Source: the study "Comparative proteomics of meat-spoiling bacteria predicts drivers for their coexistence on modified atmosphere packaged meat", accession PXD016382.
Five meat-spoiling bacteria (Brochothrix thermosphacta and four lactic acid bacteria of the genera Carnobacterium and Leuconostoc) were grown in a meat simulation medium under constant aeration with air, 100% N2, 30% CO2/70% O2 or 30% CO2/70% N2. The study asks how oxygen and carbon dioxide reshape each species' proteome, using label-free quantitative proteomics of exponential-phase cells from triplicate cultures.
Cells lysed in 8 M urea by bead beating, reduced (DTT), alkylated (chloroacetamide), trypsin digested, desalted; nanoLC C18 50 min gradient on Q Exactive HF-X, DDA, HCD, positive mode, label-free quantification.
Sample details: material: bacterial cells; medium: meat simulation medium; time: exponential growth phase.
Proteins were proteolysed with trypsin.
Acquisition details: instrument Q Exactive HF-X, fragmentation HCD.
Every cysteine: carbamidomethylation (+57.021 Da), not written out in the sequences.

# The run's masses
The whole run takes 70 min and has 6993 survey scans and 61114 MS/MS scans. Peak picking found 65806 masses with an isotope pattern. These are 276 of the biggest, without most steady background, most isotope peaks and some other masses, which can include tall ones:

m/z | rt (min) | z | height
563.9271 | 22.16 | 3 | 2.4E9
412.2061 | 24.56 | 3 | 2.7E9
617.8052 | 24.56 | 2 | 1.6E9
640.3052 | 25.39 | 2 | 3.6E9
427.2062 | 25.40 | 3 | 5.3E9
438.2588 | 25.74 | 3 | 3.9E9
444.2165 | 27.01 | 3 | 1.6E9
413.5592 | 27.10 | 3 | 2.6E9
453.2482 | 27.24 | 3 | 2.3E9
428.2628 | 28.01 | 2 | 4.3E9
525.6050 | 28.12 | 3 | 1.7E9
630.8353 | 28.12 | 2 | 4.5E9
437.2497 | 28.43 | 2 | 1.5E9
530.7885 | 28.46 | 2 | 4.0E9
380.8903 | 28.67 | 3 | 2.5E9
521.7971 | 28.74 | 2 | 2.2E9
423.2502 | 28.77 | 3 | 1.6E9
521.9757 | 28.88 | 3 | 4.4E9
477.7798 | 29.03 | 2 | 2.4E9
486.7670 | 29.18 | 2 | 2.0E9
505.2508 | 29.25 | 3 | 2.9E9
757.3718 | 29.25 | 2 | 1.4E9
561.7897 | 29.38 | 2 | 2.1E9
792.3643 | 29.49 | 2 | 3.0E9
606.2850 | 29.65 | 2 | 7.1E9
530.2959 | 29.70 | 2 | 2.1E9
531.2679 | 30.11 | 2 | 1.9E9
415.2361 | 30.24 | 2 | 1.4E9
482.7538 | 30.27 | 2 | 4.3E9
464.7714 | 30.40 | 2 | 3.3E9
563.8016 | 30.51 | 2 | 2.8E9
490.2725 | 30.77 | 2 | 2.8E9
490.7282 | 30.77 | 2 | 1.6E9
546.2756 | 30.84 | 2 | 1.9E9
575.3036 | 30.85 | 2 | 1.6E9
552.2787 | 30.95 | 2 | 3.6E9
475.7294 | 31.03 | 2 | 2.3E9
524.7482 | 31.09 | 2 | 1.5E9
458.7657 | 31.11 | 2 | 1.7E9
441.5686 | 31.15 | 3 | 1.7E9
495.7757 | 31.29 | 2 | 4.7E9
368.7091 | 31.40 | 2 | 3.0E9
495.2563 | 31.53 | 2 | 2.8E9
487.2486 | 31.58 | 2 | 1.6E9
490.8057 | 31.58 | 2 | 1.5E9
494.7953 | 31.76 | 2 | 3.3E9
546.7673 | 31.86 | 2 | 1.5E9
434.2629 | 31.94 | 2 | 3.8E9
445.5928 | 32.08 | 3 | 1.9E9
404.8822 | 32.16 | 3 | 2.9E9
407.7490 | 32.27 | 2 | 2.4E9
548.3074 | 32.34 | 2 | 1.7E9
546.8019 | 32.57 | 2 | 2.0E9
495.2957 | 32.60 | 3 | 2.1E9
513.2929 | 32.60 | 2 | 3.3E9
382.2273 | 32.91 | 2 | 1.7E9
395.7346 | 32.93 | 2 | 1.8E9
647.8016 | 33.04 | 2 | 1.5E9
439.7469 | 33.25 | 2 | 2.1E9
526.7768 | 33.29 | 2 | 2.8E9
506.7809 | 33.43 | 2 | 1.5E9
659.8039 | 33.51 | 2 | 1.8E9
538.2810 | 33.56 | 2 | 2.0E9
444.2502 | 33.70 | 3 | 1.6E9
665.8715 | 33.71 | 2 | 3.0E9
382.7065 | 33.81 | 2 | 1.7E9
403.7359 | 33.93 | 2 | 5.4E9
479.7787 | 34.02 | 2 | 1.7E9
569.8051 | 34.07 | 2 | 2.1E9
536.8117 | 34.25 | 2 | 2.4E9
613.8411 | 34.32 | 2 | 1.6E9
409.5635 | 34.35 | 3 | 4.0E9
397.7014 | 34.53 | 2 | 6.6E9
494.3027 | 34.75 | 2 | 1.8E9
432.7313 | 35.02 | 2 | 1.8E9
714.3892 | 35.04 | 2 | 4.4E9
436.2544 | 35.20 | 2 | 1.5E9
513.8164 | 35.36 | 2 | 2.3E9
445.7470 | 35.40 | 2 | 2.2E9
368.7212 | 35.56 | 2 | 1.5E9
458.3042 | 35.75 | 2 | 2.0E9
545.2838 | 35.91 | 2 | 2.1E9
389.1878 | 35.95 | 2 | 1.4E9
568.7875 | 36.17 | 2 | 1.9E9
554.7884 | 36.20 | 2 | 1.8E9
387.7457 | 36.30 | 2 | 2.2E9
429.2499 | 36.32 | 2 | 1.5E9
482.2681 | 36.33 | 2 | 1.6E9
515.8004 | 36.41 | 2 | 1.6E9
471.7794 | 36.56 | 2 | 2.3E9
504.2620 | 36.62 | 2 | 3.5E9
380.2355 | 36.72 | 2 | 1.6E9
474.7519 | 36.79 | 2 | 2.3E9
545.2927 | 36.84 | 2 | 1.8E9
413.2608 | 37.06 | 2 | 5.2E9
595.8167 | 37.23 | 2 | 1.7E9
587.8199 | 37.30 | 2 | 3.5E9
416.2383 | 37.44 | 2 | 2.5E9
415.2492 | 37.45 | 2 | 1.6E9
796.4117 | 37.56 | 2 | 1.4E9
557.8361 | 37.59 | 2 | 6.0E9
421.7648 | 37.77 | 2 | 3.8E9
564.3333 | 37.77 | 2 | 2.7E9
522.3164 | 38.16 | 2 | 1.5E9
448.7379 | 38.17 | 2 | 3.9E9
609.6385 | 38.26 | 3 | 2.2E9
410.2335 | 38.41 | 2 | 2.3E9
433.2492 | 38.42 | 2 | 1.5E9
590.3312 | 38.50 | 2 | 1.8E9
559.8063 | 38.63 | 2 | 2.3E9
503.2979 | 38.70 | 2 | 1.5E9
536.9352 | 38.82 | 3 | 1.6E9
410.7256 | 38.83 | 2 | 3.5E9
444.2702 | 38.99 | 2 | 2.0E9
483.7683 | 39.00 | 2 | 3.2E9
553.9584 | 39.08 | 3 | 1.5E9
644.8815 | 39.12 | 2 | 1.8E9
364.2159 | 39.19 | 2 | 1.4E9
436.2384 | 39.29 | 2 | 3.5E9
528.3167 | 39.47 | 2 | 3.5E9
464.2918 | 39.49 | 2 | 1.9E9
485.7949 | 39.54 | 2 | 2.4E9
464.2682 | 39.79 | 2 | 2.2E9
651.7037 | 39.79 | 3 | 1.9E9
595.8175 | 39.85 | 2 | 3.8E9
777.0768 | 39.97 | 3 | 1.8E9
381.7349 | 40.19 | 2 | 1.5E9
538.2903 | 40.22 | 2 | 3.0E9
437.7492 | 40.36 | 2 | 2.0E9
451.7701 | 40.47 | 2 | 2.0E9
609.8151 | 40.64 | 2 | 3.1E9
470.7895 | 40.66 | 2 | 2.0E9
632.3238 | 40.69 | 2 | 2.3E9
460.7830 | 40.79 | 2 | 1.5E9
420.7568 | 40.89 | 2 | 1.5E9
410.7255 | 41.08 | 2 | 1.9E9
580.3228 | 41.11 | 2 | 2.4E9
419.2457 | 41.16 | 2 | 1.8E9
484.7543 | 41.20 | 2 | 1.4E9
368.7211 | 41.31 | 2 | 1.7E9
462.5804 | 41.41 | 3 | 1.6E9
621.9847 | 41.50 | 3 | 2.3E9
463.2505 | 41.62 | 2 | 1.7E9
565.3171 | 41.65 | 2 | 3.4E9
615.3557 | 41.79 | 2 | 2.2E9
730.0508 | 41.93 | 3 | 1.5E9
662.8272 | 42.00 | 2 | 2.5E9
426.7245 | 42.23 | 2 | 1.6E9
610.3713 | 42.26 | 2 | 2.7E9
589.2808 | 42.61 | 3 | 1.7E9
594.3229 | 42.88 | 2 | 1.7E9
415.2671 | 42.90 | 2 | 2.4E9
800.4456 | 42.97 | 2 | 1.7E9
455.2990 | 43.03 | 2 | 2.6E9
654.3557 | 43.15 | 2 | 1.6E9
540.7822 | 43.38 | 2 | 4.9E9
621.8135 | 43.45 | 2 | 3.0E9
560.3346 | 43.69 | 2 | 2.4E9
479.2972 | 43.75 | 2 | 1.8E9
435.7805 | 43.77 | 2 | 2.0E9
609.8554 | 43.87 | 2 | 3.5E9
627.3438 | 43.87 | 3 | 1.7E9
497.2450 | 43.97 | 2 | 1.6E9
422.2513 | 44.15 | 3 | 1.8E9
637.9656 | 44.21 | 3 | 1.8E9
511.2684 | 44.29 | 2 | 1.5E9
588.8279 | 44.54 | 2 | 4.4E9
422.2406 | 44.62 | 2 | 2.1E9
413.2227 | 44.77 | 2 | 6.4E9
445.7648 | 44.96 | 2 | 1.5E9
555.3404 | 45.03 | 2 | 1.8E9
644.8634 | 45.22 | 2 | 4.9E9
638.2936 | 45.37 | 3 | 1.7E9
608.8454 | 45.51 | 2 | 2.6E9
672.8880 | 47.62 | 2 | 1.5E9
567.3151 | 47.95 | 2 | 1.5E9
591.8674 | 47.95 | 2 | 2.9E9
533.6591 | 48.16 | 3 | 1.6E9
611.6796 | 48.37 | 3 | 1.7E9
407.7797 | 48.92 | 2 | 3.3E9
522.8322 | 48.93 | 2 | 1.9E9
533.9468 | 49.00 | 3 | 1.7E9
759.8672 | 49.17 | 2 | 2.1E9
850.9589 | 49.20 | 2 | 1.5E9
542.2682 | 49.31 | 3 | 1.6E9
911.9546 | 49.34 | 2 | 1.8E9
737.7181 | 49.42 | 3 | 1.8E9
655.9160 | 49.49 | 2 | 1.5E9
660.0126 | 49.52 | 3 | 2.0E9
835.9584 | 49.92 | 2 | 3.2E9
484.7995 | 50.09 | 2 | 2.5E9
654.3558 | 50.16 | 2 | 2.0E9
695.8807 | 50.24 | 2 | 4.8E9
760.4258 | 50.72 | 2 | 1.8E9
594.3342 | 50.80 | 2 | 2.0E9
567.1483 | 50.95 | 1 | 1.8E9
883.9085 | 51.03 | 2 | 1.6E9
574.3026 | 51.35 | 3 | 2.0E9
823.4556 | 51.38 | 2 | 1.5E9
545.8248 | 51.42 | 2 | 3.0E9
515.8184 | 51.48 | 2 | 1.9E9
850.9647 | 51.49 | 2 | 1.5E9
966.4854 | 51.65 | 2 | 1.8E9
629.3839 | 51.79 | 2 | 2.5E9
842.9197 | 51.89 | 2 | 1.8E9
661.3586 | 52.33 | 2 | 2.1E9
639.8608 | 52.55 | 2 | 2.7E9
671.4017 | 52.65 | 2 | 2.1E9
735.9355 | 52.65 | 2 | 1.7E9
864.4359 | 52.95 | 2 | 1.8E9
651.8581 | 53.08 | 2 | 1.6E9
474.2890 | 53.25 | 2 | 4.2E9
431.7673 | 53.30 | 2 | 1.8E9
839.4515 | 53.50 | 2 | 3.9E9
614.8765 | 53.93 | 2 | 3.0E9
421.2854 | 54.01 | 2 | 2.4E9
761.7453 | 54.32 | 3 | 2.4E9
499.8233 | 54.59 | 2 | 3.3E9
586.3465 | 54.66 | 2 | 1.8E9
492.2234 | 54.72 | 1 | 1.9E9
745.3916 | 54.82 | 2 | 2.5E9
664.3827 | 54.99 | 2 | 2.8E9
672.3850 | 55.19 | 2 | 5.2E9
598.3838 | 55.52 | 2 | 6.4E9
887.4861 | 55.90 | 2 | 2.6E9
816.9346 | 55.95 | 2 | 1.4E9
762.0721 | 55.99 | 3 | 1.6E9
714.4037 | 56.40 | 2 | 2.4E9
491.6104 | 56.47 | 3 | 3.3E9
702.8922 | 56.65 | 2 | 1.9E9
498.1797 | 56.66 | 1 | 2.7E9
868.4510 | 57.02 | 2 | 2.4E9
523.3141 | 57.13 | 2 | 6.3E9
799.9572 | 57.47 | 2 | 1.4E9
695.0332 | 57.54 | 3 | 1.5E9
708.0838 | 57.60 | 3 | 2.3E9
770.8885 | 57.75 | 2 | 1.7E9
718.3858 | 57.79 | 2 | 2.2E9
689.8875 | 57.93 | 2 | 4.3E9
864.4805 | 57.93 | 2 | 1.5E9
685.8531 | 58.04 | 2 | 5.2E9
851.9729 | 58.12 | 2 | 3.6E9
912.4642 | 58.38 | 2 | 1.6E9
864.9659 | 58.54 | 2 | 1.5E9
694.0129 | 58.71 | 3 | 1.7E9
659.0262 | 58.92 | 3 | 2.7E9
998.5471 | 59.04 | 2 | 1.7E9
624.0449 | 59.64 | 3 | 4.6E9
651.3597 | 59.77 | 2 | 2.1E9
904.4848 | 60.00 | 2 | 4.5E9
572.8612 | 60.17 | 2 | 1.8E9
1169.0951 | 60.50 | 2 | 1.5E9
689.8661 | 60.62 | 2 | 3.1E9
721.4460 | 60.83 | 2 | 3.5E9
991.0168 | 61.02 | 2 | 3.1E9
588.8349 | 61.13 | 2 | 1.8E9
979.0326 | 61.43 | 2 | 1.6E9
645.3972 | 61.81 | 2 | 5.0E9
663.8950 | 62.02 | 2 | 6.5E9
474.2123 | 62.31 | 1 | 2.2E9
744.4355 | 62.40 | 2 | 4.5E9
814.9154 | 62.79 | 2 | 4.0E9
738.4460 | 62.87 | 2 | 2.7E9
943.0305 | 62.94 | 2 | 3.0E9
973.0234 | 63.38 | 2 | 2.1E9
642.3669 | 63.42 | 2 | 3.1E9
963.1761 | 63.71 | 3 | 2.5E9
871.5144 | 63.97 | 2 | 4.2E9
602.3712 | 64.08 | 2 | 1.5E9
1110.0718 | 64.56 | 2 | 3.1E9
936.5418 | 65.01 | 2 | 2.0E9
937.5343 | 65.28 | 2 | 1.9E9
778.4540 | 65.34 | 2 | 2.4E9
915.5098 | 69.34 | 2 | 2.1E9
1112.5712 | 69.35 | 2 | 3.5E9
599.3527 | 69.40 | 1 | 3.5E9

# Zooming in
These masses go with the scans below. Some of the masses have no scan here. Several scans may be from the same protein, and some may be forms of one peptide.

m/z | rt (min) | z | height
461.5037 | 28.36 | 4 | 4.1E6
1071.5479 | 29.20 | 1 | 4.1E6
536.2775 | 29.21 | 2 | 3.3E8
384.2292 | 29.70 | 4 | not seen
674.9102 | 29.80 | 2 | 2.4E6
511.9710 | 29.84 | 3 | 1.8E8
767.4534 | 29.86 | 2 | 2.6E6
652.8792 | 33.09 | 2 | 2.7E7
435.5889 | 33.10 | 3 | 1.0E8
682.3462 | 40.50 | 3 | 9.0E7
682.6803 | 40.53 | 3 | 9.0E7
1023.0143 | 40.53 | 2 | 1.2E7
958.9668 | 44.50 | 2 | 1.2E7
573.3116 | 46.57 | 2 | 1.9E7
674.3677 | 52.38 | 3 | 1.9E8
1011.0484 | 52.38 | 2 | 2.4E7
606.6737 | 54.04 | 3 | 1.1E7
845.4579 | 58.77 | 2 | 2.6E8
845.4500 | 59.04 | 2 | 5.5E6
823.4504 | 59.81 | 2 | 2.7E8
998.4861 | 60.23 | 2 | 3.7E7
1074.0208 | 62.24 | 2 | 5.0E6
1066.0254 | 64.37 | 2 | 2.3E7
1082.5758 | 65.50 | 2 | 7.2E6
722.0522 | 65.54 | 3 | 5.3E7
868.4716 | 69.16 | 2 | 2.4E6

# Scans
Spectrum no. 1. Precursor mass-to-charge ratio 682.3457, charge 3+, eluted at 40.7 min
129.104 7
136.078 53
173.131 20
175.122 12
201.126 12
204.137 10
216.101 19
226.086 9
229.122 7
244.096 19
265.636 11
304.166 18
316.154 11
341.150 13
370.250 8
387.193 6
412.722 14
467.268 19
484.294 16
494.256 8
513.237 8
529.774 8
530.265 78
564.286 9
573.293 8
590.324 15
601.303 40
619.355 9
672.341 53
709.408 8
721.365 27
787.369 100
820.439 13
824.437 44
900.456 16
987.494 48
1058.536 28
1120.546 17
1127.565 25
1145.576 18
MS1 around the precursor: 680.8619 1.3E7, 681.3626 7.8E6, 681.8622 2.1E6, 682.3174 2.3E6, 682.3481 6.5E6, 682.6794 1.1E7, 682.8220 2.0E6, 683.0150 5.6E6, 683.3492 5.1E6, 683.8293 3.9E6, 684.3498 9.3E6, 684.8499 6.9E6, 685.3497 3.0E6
Annotated peaks: y1 +R at 175.122, y2 +E at 304.166, y4 +PE at 530.265, y4²⁺ at 265.636, y5 +A at 601.303, y6 +A at 672.341, y7 +D at 787.369, y8 +I at 900.456, b4 at 370.250, b5 +N at 484.294, b7 +PQ at 709.408, b8 +D at 824.437, b8²⁺ at 412.722, b9²⁺ +Y at 494.256, b10 +A at 1058.536, b10²⁺ at 529.774, b11 +S at 1145.576, b11²⁺ at 573.293, y4-NH3 at 513.237, b5-NH3 at 467.268, b11-H2O at 1127.565, b11-H2O²⁺ at 564.286, internal-SI-CO at 173.131, internal-SI at 201.126, internal-QD-CO at 216.101, internal-ID at 229.122, internal-QD at 244.096, internal-SID at 316.154, internal-PQD at 341.150, internal-ASID at 387.193, imm. Y at 136.078
Peptide call: KGLANPQDYASIDAAPEER
Conf.: secure, 99%

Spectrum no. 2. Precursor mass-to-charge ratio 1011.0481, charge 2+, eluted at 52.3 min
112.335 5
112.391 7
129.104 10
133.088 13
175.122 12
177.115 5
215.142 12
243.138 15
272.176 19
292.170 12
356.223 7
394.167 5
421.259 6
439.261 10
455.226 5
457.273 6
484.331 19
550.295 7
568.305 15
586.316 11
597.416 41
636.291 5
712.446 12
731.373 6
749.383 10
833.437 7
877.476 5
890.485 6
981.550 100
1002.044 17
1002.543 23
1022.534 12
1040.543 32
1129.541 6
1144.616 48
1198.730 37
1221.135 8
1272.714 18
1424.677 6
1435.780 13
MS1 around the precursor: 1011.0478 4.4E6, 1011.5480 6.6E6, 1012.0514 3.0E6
Annotated peaks: y1 +R at 175.122, y4 +PVI at 484.331, y5 +I at 597.416, y6 +D at 712.446, y9 +PGD at 981.550, y10 +Y at 1144.616, y11 +K at 1272.714, y12 +Y at 1435.780, y14²⁺ +TE at 833.437, b2 +EL at 243.138, b3 +L at 356.223, b4 +T at 457.273, b5 +E at 586.316, b6 +Y at 749.383, b7 +K at 877.476, b8 +Y at 1040.543, b12 at 1424.677, b4-H2O at 439.261, b5-H2O at 568.305, b6-H2O at 731.373, b8-H2O at 1022.534, a2 at 215.142, precursor-H2O²⁺ at 1002.044, precursor-NH3²⁺ at 1002.543, internal-YK at 292.170, internal-TEY at 394.167
Peptide call: ELLTEYKYPGDDIPVIR
Conf.: secure, 99%

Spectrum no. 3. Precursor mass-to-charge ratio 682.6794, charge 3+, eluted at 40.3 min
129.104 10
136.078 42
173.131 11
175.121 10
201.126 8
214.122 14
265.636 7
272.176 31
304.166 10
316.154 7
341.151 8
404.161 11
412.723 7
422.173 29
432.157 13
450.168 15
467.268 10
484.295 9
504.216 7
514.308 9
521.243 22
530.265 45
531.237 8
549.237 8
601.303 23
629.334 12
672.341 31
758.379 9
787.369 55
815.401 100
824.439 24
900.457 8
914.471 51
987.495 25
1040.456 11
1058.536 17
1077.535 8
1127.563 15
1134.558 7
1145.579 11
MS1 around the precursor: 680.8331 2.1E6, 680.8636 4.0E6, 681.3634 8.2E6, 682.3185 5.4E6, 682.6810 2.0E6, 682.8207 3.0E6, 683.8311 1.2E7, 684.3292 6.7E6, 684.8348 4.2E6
Annotated peaks: y1 +R at 175.121, y2 +E at 304.166, y4 +PE at 530.265, y4²⁺ at 265.636, y5 +A at 601.303, y6 +A at 672.341, y7 +D at 787.369, y8 +I at 900.457, b5 at 484.295, b8 +PQD at 824.439, b8²⁺ at 412.723, b9 +Y at 987.495, b10 +A at 1058.536, b11 +S at 1145.579, b5-NH3 at 467.268, b11-H2O at 1127.563, internal-SI-CO at 173.131, internal-SI at 201.126, internal-SID at 316.154, internal-PQD at 341.151, internal-PQDY at 504.216, imm. Y at 136.078
Peptide call: KGLANPQDYASIDAAPEER with an M+1 precursor
Conf.: secure, 99%

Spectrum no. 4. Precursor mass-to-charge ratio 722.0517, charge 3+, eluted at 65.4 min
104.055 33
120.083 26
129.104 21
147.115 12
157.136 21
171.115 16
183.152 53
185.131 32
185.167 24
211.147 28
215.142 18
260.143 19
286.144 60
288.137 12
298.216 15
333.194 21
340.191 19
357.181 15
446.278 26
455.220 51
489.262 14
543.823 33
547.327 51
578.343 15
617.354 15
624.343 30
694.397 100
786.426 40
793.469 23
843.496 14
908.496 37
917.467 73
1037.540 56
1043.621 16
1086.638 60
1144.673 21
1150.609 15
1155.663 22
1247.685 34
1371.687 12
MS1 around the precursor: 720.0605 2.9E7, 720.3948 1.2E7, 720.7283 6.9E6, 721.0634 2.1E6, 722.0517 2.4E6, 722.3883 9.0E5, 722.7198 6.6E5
Annotated peaks: y3 +TGR at 333.194, y4 +I at 446.278, y5 +T at 547.327, y6 +F at 694.397, y7 +V at 793.469, y8 +D at 908.496, y9 +E at 1037.540, y11 +PI at 1247.685, y11²⁺ at 624.343, b7 at 786.426, b8 +M at 917.467, b12 at 1371.687, internal-PI-CO at 183.152, internal-PI at 211.147, internal-TI at 215.142, internal-PIE at 340.191, internal-PIED at 455.220, internal-PFLM at 489.262, imm. M at 104.055, imm. F at 120.083
Peptide call: DNAKPFLMPIEDVFTITGR
Conf.: secure, 99%

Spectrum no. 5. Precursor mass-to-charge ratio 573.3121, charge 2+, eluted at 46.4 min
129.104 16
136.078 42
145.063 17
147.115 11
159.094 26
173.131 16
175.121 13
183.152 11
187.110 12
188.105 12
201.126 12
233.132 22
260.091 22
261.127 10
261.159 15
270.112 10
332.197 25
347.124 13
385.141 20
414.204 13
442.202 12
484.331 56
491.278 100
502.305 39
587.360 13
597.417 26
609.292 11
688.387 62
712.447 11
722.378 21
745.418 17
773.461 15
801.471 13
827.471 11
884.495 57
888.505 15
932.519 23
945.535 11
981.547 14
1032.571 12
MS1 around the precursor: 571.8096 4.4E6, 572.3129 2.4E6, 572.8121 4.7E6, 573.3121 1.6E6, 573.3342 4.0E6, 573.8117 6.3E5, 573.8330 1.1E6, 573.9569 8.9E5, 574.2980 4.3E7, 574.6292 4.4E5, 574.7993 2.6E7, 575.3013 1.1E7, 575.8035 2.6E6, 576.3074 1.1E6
Annotated peaks: y1 +R at 175.121, y4 +PVI at 484.331, y5 +I at 597.417, y6 +D at 712.447, y7 +D at 827.471, y8 +G at 884.495, y9 +P at 981.547, y9²⁺ at 491.278, b2 +YP at 261.127, a2 at 233.132, internal-PGD at 270.112, internal-PGDD at 385.141, imm. Y at 136.078
Peptide call: YPGDDIPVIR with an M+1 precursor
Conf.: secure, 99%

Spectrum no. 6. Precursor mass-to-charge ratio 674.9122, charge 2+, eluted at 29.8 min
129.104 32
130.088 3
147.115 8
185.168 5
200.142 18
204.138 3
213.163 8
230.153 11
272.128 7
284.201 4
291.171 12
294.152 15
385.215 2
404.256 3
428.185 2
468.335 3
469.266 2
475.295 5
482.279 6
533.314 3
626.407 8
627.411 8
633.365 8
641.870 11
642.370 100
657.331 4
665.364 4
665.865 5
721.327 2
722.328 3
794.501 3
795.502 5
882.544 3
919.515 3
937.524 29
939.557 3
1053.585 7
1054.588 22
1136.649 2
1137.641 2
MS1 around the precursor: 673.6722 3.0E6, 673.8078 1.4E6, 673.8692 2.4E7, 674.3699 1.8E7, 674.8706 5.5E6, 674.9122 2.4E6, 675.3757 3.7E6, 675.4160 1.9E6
Annotated peaks: y1 +K at 147.115, y4 +PHT at 482.279, y9 at 937.524, y9²⁺ at 469.266, y10²⁺ +K at 533.314, y11 +A at 1136.649, b2 +VI at 213.163, b3 +A at 284.201, y1-H2O at 129.104, y1-NH3 at 130.088, y2-H2O at 230.153, y9-H2O at 919.515, a2 at 185.168
Peptide call: VIAKPGSITPHTK
Conf.: uncertain, 50%
Runners-up: VLAKPGSITPHTK [uncertain, 50%]
Mass alone cannot separate the I and L versions.

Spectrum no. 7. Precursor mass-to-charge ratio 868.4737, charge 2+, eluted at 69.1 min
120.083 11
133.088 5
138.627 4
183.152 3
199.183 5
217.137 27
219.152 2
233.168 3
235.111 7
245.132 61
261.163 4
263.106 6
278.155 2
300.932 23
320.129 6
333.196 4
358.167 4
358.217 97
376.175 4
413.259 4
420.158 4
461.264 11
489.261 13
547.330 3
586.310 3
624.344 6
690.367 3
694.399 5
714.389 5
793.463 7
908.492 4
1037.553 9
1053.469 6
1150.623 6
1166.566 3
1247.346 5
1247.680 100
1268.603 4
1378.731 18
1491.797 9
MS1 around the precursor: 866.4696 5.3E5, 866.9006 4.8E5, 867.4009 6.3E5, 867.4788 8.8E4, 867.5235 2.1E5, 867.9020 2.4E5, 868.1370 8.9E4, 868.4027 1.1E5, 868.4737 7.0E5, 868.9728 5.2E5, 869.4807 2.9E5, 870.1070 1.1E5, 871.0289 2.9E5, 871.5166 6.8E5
Relative to scan 4, the neutral mass is about 428.20 Da lighter. Recurring here: scan 4's y3, y5, y6, y7, y8, y9, y11 and y11²⁺. Shifted by that mass: that scan's b7 to 358.217 (b3 here), b8 to 489.261 (b4 here).
Annotated peaks: y3 +TGR at 333.196, y5 +TI at 547.330, y6 +F at 694.399, y7 +V at 793.463, y8 +D at 908.492, y9 +E at 1037.553, y10 +I at 1150.623, y11 +P at 1247.680, y11²⁺ at 624.344, y12 +M at 1378.731, y13 +L at 1491.797, b2 +PF at 245.132, b3 +L at 358.217, b4 +M at 489.261, b5 +P at 586.310, a2 at 217.137, a4 at 461.264, internal-FL-CO at 233.168, internal-FL at 261.163, internal-IED at 358.167, imm. F at 120.083
Peptide call: PFLMPIEDVFTITGR
Conf.: secure, 99%

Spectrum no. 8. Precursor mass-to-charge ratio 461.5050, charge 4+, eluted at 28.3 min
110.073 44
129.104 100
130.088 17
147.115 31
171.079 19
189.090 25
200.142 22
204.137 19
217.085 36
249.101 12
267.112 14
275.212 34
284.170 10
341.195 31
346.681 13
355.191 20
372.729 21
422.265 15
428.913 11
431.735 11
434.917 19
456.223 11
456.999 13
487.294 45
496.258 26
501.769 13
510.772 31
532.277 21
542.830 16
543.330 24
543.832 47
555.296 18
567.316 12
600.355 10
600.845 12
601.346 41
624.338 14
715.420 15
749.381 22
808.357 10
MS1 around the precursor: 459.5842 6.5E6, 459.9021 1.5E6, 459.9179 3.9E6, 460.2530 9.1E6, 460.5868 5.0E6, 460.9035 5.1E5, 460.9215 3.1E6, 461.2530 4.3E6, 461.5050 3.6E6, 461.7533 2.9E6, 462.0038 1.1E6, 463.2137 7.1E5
Annotated peaks: y1 +K at 147.115, y2 +G at 204.137, y3 +H at 341.195, y4 +D at 456.223, y5 +V at 555.296, y6²⁺ +H at 346.681, y7 +G at 749.381, y8²⁺ +I at 431.735, y10²⁺ +GT at 510.772, y11²⁺ +I at 567.316, y12²⁺ +N at 624.338, b4 at 496.258, b6²⁺ +VN at 355.191, y1-H2O at 129.104, y1-NH3 at 130.088, y10-H2O²⁺ at 501.769, precursor-NH3⁴⁺ at 456.999, imm. H at 110.073
Peptide call: TKEHVNIGTIGHVDHGK with an M+1 precursor
Conf.: secure, 99%

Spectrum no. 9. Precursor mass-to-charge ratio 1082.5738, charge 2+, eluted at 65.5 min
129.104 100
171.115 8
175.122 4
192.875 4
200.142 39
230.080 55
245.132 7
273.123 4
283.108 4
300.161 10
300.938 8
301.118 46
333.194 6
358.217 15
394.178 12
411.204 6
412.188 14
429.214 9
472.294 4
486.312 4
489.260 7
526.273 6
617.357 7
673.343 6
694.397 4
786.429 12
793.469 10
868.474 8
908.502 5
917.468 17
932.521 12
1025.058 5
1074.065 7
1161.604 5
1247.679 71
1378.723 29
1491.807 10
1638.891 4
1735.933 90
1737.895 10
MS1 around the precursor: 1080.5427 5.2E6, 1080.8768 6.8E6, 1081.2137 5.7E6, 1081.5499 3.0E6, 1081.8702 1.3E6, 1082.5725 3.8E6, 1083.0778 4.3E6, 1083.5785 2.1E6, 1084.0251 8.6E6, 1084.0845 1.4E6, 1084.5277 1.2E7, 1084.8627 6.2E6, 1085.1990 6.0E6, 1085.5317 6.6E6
The same neutral mass as scan 4, in a different charge state and at about the same time. Recurring here: that scan's b7, b8, y3, y6, y7, y8 and y11.
Annotated peaks: y1 +R at 175.122, y3 +TG at 333.194, y6 +FTI at 694.397, y7 +V at 793.469, y8 +D at 908.502, y11 +PIE at 1247.679, y12 +M at 1378.723, y13 +L at 1491.807, y14 +F at 1638.891, y15 +P at 1735.933, y15²⁺ at 868.474, y16²⁺ +K at 932.521, y18²⁺ +NA at 1025.058, b2 +DN at 230.080, b3 +A at 301.118, b4 +K at 429.214, b5 +P at 526.273, b6 +F at 673.343, b7 +L at 786.429, b8 +M at 917.468, b3-H2O at 283.108, b4-H2O at 411.204, b4-NH3 at 412.188, a3 at 273.123, precursor-NH3²⁺ at 1074.065, internal-AK at 200.142, internal-PF at 245.132, internal-PFL at 358.217, internal-KPFL at 486.312, internal-PFLM at 489.260
Peptide call: DNAKPFLMPIEDVFTITGR
Conf.: secure, 99%

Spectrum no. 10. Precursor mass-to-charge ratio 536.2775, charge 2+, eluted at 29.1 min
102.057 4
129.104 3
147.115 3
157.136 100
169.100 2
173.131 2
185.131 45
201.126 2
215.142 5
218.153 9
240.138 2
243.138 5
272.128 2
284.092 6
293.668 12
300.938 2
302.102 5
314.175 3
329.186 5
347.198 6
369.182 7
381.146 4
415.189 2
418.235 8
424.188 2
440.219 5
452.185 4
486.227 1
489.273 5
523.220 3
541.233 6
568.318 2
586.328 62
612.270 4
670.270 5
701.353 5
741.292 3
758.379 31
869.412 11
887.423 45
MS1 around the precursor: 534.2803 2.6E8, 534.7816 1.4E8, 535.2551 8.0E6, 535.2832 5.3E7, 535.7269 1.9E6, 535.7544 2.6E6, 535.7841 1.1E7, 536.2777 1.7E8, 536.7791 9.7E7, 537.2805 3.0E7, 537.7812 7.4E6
Annotated peaks: y1 +K at 147.115, y2 +A at 218.153, y3 +E at 347.198, y4 +A at 418.235, y5 +A at 489.273, y6 +P at 586.328, y6²⁺ at 293.668, y7 +D at 701.353, y8 +G at 758.379, y9 +E at 887.423, b2 +AL at 185.131, b3 +E at 314.175, b5 +GD at 486.227, y1-H2O at 129.104, y2-NH3 at 201.126, y3-H2O at 329.186, y6-H2O at 568.318, y9-H2O at 869.412, a2 at 157.136, internal-PA at 169.100, internal-LE-CO at 215.142, internal-PAA at 240.138, internal-LE at 243.138, internal-AAE at 272.128, internal-EGD-H2O at 284.092, internal-EGD at 302.102, internal-PAAE at 369.182, internal-LEGD at 415.189, internal-PAAEA at 440.219, imm. E at 102.057
Peptide call: ALEGDPAAEAK
Conf.: secure, 99%

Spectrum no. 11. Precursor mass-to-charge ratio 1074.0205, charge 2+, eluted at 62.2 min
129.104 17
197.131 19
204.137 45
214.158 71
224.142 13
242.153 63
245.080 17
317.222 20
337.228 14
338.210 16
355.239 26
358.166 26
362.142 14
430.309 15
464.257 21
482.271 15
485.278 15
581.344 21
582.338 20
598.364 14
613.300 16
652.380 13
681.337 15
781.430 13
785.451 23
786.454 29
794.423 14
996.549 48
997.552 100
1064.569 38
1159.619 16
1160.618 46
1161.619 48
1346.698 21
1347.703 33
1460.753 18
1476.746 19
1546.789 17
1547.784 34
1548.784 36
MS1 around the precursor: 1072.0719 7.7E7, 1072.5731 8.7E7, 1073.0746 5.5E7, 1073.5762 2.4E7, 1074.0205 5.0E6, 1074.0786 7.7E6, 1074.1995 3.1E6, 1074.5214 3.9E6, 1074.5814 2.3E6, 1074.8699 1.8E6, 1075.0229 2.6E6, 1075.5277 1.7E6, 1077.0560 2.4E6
Annotated peaks: y12 at 1460.753, b2 +ED at 245.080, b3 +L at 358.166
Peptide call: EDLVDDPELTDLVEM(+15.99)EIR
Conf.: uncertain, 60%

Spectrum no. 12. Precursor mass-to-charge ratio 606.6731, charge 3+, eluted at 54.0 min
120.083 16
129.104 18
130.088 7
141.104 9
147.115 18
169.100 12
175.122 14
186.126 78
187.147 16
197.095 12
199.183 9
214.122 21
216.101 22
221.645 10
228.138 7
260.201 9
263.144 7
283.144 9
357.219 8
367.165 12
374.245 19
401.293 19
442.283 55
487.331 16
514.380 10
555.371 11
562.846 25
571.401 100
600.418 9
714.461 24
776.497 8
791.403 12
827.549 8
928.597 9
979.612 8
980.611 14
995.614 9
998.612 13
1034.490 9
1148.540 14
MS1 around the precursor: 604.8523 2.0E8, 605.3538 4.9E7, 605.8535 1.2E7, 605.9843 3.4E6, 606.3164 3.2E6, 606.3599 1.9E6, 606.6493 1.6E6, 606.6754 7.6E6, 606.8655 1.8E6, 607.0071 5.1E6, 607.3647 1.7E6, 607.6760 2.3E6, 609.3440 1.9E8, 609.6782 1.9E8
Annotated peaks: y1 +R at 175.122, y3 +LL at 401.293, y4 +I at 514.380, y5 +G at 571.401, b7 at 791.403, b10 +AGD at 1034.490, b11 +N at 1148.540, imm. F at 120.083
Peptide call: KTLDFGEAGDNVGILLR
Conf.: probable, 90%

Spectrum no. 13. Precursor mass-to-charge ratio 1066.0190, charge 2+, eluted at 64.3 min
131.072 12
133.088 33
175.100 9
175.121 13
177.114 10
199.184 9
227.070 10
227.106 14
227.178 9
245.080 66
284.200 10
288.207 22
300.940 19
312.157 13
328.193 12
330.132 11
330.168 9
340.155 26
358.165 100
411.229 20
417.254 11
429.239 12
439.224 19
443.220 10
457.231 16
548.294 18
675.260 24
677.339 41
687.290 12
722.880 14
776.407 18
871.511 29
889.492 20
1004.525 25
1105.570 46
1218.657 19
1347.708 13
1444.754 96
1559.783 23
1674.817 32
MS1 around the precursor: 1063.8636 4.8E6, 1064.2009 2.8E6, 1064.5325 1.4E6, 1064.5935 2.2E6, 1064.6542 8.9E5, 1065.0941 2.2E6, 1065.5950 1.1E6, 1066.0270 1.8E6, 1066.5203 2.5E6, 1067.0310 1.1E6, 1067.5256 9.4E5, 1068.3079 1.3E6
Annotated peaks: y1 +R at 175.121, y2 +I at 288.207, y3 +E at 417.254, y4 +M at 548.294, y5 +E at 677.339, y6 +V at 776.407, y7 +L at 889.492, y8 +D at 1004.525, y9 +T at 1105.570, y10 +L at 1218.657, y11 +E at 1347.708, y12 +P at 1444.754, y12²⁺ at 722.880, y13 +D at 1559.783, y14 +D at 1674.817, b2 +ED at 245.080, b3 +L at 358.165, b4 +V at 457.231, b6 +DD at 687.290, b2-H2O at 227.070, b3-H2O at 340.155, b4-H2O at 439.224, a3 at 330.168, a4 at 429.239, internal-PE at 227.106, internal-DLV at 328.193, internal-VDD at 330.132, internal-DLVD at 443.220
Peptide call: EDLVDDPELTDLVEMEIR
Conf.: probable, 90%

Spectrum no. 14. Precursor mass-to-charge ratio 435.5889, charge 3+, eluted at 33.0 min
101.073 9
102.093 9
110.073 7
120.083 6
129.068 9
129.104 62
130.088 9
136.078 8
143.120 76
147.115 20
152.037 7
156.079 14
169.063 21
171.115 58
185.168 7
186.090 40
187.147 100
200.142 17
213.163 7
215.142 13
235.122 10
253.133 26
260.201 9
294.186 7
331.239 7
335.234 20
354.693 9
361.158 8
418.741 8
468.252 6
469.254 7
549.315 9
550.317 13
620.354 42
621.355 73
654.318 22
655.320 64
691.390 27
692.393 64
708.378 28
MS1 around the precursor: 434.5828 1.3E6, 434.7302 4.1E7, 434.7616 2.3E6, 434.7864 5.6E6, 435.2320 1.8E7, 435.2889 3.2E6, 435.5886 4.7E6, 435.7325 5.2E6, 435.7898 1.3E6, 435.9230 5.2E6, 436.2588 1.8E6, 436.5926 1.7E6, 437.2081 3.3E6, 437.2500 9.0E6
Annotated peaks: y1 +H at 156.079, y2 +P at 253.133, y7 at 708.378, y7²⁺ at 354.693, y8²⁺ +K at 418.741, b2 +GQ at 186.090, y2-H2O at 235.122, b2-NH3 at 169.063, imm. Q at 101.073, imm. H at 110.073
Peptide call: GQVIAKPGSITPH
Conf.: uncertain, 45%
Runners-up: GQVLAKPGSITPH [uncertain, 45%]
Mass alone cannot separate the I and L versions.

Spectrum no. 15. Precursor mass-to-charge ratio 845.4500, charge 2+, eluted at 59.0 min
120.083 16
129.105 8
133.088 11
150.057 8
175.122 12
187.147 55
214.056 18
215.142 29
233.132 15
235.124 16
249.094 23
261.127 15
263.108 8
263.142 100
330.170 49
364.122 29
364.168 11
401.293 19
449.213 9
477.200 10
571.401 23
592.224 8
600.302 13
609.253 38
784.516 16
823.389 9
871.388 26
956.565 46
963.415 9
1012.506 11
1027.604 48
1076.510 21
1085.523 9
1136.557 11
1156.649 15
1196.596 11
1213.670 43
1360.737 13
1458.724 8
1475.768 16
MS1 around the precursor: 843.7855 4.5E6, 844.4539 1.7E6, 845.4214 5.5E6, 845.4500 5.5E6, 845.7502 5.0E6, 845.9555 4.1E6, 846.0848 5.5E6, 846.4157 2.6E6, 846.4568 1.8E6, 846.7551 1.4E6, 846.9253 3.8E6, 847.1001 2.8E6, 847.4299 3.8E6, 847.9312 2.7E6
Relative to scan 12, this peptide measures about 128.11 Da lighter. Recurring here: scan 12's y1, y3 and y5.
Annotated peaks: y1 +R at 175.122, y3 +LL at 401.293, y5 +GI at 571.401, y7 +NV at 784.516, y9 +GD at 956.565, y10 +A at 1027.604, y11 +E at 1156.649, y12 +G at 1213.670, y13 +F at 1360.737, y14 +D at 1475.768, b2 +TL at 215.142, b3 +D at 330.170, a2 at 187.147, internal-DF at 263.108, imm. F at 120.083
Peptide call: TLDFGEAGDNVGILLR
Conf.: probable, 90%

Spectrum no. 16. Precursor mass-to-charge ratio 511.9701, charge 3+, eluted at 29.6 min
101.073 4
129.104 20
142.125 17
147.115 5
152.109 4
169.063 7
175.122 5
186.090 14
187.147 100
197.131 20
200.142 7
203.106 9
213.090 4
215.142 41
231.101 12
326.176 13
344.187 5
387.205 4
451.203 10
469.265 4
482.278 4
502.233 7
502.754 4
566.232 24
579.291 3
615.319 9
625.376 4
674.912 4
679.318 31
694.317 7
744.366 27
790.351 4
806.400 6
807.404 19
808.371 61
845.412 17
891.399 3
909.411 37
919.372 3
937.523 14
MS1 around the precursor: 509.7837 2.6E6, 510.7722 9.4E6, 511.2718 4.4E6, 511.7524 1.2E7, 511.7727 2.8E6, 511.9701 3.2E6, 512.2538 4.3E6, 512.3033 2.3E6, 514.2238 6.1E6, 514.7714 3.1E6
Annotated peaks: y1 +K at 147.115, y4 +PHT at 482.278, y9 at 937.523, y9²⁺ at 469.265, y12²⁺ +LAK at 625.376, y13²⁺ +V at 674.912, b2 +GQ at 186.090, y1-H2O at 129.104, b2-NH3 at 169.063, imm. Q at 101.073
Peptide call: GQVLAKPGSITPHTK
Conf.: uncertain, 55%
Runners-up: GQVIAKPGSITPHTK [outside chance, 30%]
Mass alone cannot separate the I and L versions.

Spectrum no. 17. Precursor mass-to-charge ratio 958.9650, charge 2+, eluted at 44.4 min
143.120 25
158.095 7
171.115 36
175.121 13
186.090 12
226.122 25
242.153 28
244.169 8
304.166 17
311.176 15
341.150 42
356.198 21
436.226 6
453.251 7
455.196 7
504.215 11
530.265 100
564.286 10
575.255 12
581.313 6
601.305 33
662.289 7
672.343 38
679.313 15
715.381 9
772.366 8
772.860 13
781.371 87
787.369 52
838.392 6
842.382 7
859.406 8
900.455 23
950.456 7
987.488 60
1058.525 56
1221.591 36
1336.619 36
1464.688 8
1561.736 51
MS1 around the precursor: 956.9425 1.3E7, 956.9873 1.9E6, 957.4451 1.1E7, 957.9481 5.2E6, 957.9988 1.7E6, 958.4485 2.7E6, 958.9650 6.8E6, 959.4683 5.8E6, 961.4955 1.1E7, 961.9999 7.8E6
Compared with scan 1, the neutral mass is about 128.10 Da lighter. Shared peaks include scan 1's y1, y2, y4, y5, y6, y7 and y8. Shifted by that mass: scan 1's b4 to 242.153 (b3 here), b5 to 356.198 (b4 here), b7 to 581.313 (b6 here).
Annotated peaks: y1 +R at 175.121, y2 +E at 304.166, y4 +PE at 530.265, y5 +A at 601.305, y6 +A at 672.343, y7 +D at 787.369, y8 +I at 900.455, y9 +S at 987.488, y10 +A at 1058.525, y11 +Y at 1221.591, y12 +D at 1336.619, y13 +Q at 1464.688, y14 +P at 1561.736, y14²⁺ at 781.371, y15²⁺ +N at 838.392, b2 +GL at 171.115, b3 +A at 242.153, b4 +N at 356.198, b5 +P at 453.251, b6 +Q at 581.313, b8 +DY at 859.406, y1-NH3 at 158.095, y14-H2O²⁺ at 772.366, y14-NH3²⁺ at 772.860, b5-NH3 at 436.226, b6-NH3 at 564.286, b7-NH3 at 679.313, b8-NH3 at 842.382, a2 at 143.120, precursor-NH3²⁺ at 950.456, internal-AN at 186.090, internal-PQ at 226.122, internal-PQD at 341.150, internal-NPQD at 455.196, internal-PQDY at 504.215, internal-PQDYA at 575.255, internal-PQDYAS at 662.289
Peptide call: GLANPQDYASIDAAPEER
Conf.: secure, 99%

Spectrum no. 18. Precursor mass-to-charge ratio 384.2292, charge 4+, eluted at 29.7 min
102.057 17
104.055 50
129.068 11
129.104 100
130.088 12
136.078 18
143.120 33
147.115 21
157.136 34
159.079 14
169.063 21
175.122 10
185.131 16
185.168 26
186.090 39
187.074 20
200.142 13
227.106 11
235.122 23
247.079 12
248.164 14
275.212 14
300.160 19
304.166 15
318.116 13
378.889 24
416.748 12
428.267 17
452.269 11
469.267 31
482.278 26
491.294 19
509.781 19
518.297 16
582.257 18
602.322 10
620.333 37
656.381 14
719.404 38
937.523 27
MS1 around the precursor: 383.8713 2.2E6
Annotated peaks: y1 +K at 147.115, y2 +T at 248.164, y4 +PH at 482.278, y9 at 937.523, y9²⁺ at 469.267, b2 +GQ at 186.090, y1-H2O at 129.104, y1-NH3 at 130.088, b2-NH3 at 169.063
Peptide call: GQVLAKPGSITPHTK
Conf.: uncertain, 55%
Runners-up: GQVIAKPGSITPHTK [outside chance, 30%]
Mass alone cannot separate the I and L versions.

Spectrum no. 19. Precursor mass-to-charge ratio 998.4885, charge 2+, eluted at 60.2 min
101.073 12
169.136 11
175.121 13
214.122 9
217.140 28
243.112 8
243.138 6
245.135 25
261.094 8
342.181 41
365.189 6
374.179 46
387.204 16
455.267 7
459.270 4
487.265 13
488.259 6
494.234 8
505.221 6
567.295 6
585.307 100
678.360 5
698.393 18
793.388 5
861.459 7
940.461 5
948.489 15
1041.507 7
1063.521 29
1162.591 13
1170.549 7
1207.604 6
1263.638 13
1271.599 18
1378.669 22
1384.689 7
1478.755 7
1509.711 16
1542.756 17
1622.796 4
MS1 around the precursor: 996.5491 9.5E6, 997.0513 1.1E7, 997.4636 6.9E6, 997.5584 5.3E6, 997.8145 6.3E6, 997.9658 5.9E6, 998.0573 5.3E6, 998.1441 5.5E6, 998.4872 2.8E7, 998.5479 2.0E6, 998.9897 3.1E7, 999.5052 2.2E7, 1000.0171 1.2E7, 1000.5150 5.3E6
Annotated peaks: y1 +R at 175.121, y3 +PD at 387.204, y5 +PT at 585.307, y6 +I at 698.393, y7 +Y at 861.459, y8 +S at 948.489, y9 +D at 1063.521, y10 +V at 1162.591, y11 +T at 1263.638, y12 +D at 1378.669, y13 +M at 1509.711, y14 +L at 1622.796, b2 +IM at 245.135, b3 +E at 374.179, b4 +L at 487.265, y5-H2O at 567.295, a2 at 217.140, a4 at 459.270, internal-EL at 243.138, internal-ME at 261.094, internal-MELM at 505.221
Peptide call: IMELMDTVDSYIPTPDR
Conf.: secure, 99%
Likely also present: VNQIGTLTETFDAIEM(+15.99)AK [z=2] - b2 at 214.122, b3 at 342.181, y3 at 365.189, b4 at 455.267, y4 at 494.234, y6 at 678.360, y7 at 793.388, y8 at 940.461, y9 at 1041.507, y10 at 1170.549, y11 at 1271.599, y12 at 1384.689, y14 at 1542.756

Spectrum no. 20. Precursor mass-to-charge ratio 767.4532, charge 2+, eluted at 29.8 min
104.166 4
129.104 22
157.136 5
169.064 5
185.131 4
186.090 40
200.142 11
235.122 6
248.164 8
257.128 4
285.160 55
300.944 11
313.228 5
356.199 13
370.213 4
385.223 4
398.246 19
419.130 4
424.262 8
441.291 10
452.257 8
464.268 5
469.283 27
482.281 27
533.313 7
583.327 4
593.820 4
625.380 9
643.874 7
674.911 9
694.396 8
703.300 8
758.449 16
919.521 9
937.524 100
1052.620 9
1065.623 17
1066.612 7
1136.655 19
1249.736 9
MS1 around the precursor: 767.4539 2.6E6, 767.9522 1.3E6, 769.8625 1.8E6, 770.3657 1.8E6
Annotated peaks: y2 +TK at 248.164, y3 +H at 385.223, y4 +P at 482.281, y5 +T at 583.327, y9 at 937.524, y10 +K at 1065.623, y10²⁺ at 533.313, y11 +A at 1136.655, y12 +L at 1249.736, y12²⁺ at 625.380, y13²⁺ +V at 674.911, b2 +GQ at 186.090, b3 +V at 285.160, b4 +L at 398.246, b5 +A at 469.283, b11 at 1052.620, b13²⁺ +PH at 643.874, b14²⁺ +T at 694.396, y1-H2O at 129.104, y4-H2O at 464.268, y9-H2O at 919.521, b2-NH3 at 169.064, b5-NH3 at 452.257, a5 at 441.291, precursor-H2O²⁺ at 758.449, internal-LA-CO at 157.136, internal-LA at 185.131, internal-AK at 200.142, internal-PH at 235.122, internal-LAK at 313.228, internal-KPGS at 370.213
Peptide call: GQVLAKPGSITPHTK
Conf.: uncertain, 60%
Runners-up: GQVIAKPGSITPHTK [outside chance, 35%]
Mass alone cannot separate the I and L versions.

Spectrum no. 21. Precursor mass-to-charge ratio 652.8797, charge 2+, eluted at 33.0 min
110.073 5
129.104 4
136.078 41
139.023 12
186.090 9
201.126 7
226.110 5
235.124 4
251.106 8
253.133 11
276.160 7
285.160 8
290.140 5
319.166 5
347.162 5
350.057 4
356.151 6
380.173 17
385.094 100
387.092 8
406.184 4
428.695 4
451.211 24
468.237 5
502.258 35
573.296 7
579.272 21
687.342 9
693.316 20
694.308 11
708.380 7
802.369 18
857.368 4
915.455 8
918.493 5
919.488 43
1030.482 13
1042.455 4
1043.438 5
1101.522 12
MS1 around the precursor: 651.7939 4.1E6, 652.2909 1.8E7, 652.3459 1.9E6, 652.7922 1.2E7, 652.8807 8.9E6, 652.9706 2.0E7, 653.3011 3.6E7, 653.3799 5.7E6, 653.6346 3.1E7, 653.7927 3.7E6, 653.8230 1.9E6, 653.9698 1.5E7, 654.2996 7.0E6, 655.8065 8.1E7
Annotated peaks: none made
Peptide call: no reliable match

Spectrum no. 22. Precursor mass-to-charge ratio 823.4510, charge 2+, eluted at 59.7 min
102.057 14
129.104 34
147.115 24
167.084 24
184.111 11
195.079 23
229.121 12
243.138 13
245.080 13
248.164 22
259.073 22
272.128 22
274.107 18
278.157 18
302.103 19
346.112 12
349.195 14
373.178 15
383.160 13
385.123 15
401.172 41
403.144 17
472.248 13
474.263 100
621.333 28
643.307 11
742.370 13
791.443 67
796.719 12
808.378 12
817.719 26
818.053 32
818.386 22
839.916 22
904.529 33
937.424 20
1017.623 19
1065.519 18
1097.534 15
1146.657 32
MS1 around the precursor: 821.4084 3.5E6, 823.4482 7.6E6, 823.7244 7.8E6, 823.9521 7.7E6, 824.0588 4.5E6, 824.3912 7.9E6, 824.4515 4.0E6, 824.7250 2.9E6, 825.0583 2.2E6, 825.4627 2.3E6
Annotated peaks: y1 +K at 147.115, y2 +T at 248.164, y4 +PE at 474.263, y5 +F at 621.333, y7 +GL at 791.443, y8 +I at 904.529, y10 +EL at 1146.657, b3 +VGD at 272.128, b4 +E at 401.172, b7 +VEL at 742.370, b4-H2O at 383.160, a2 at 129.104, a4 at 373.178, internal-EV at 229.121, internal-EL at 243.138, internal-DE at 245.080, internal-GDE at 302.103, imm. E at 102.057
Peptide call: VGDEVELIGLFPETK
Conf.: secure, 99%
Likely also present: QM(+15.99)SGEEILEEEIKEAQEMAMK [z=3] - y2 at 278.157, y3 at 349.195, y7 at 808.378, y8 at 937.424, y9 at 1065.519

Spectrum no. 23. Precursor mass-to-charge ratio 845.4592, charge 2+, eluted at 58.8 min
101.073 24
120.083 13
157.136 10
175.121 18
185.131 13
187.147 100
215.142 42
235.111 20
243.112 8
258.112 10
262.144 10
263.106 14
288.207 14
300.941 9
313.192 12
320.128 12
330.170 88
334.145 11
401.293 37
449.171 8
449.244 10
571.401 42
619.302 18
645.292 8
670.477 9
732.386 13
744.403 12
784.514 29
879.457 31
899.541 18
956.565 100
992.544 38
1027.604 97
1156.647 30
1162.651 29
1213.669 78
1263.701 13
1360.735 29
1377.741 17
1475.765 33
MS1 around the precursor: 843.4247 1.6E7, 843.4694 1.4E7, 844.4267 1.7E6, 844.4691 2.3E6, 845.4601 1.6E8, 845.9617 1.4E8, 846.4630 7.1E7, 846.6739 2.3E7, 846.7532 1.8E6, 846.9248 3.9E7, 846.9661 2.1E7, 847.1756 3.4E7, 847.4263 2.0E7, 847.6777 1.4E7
The same precursor as scan 15 and at about the same time. Shared peaks include that scan's y5, y7, y9, y10, y11, y12, y13 and y14.
Annotated peaks: y1 +R at 175.121, y2 +L at 288.207, y3 +L at 401.293, y5 +GI at 571.401, y7 +NV at 784.514, y8 +D at 899.541, y9 +G at 956.565, y10 +A at 1027.604, y11 +E at 1156.647, y12 +G at 1213.669, y13 +F at 1360.735, y14 +D at 1475.765, b2 +TL at 215.142, b3 +D at 330.170, b6-H2O at 645.292, a2 at 187.147, internal-DF-CO at 235.111, internal-GEA at 258.112, internal-DF at 263.106, internal-DFG at 320.128, internal-FGE at 334.145, internal-DFGE at 449.171, imm. F at 120.083
Peptide call: TLDFGEAGDNVGILLR
Conf.: secure, 99%

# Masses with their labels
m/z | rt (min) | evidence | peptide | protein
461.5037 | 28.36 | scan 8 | TKEHVNIGTIGHVDHGK with an M+1 precursor | tuf
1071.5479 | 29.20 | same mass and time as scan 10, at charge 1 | ALEGDPAAEAK | tuf
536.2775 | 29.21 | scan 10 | ALEGDPAAEAK | tuf
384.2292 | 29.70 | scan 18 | GQVLAKPGSITPHTK (I or L uncertain) | tuf
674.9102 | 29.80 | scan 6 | VIAKPGSITPHTK (I or L uncertain) | tuf
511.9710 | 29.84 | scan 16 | GQVLAKPGSITPHTK (I or L uncertain) | tuf
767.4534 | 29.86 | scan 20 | GQVLAKPGSITPHTK (I or L uncertain) | tuf
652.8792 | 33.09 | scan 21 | unknown | -
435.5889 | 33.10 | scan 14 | GQVIAKPGSITPH (I or L uncertain) | tuf
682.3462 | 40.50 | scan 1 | KGLANPQDYASIDAAPEER | tuf
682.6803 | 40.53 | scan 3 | KGLANPQDYASIDAAPEER with an M+1 precursor | tuf
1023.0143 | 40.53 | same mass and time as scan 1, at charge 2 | KGLANPQDYASIDAAPEER | tuf
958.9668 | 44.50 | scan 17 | GLANPQDYASIDAAPEER | tuf
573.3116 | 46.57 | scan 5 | YPGDDIPVIR with an M+1 precursor | tuf
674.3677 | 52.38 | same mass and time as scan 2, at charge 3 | ELLTEYKYPGDDIPVIR | tuf
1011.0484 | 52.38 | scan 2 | ELLTEYKYPGDDIPVIR | tuf
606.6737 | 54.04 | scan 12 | KTLDFGEAGDNVGILLR | tuf
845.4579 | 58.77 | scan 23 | TLDFGEAGDNVGILLR | tuf
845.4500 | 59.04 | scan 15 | TLDFGEAGDNVGILLR | tuf
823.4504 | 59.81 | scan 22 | VGDEVELIGLFPETK | tuf
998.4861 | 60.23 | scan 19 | IMELMDTVDSYIPTPDR | tuf
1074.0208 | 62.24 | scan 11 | EDLVDDPELTDLVEM(+15.99)EIR (uncertain) | tuf, if the peptide is right
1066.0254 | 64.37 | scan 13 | EDLVDDPELTDLVEMEIR | tuf
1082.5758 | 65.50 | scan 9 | DNAKPFLMPIEDVFTITGR | tuf
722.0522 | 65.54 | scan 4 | DNAKPFLMPIEDVFTITGR | tuf
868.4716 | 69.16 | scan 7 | PFLMPIEDVFTITGR | tuf

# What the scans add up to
- Scans 1, 2, 3, 4, 5, 6, 7, 8, 9, 10, 12, 13, 14, 15, 16, 17, 18, 19, 20, 22 and 23: 16 peptides of Elongation factor Tu (tuf, A0AAW8R7R3). These scans cover residues 9-25, 39-57, 138-172, 178-224, 239-253, 265-281 and 291-305 of its 395 residues. Scan 11 may belong here too.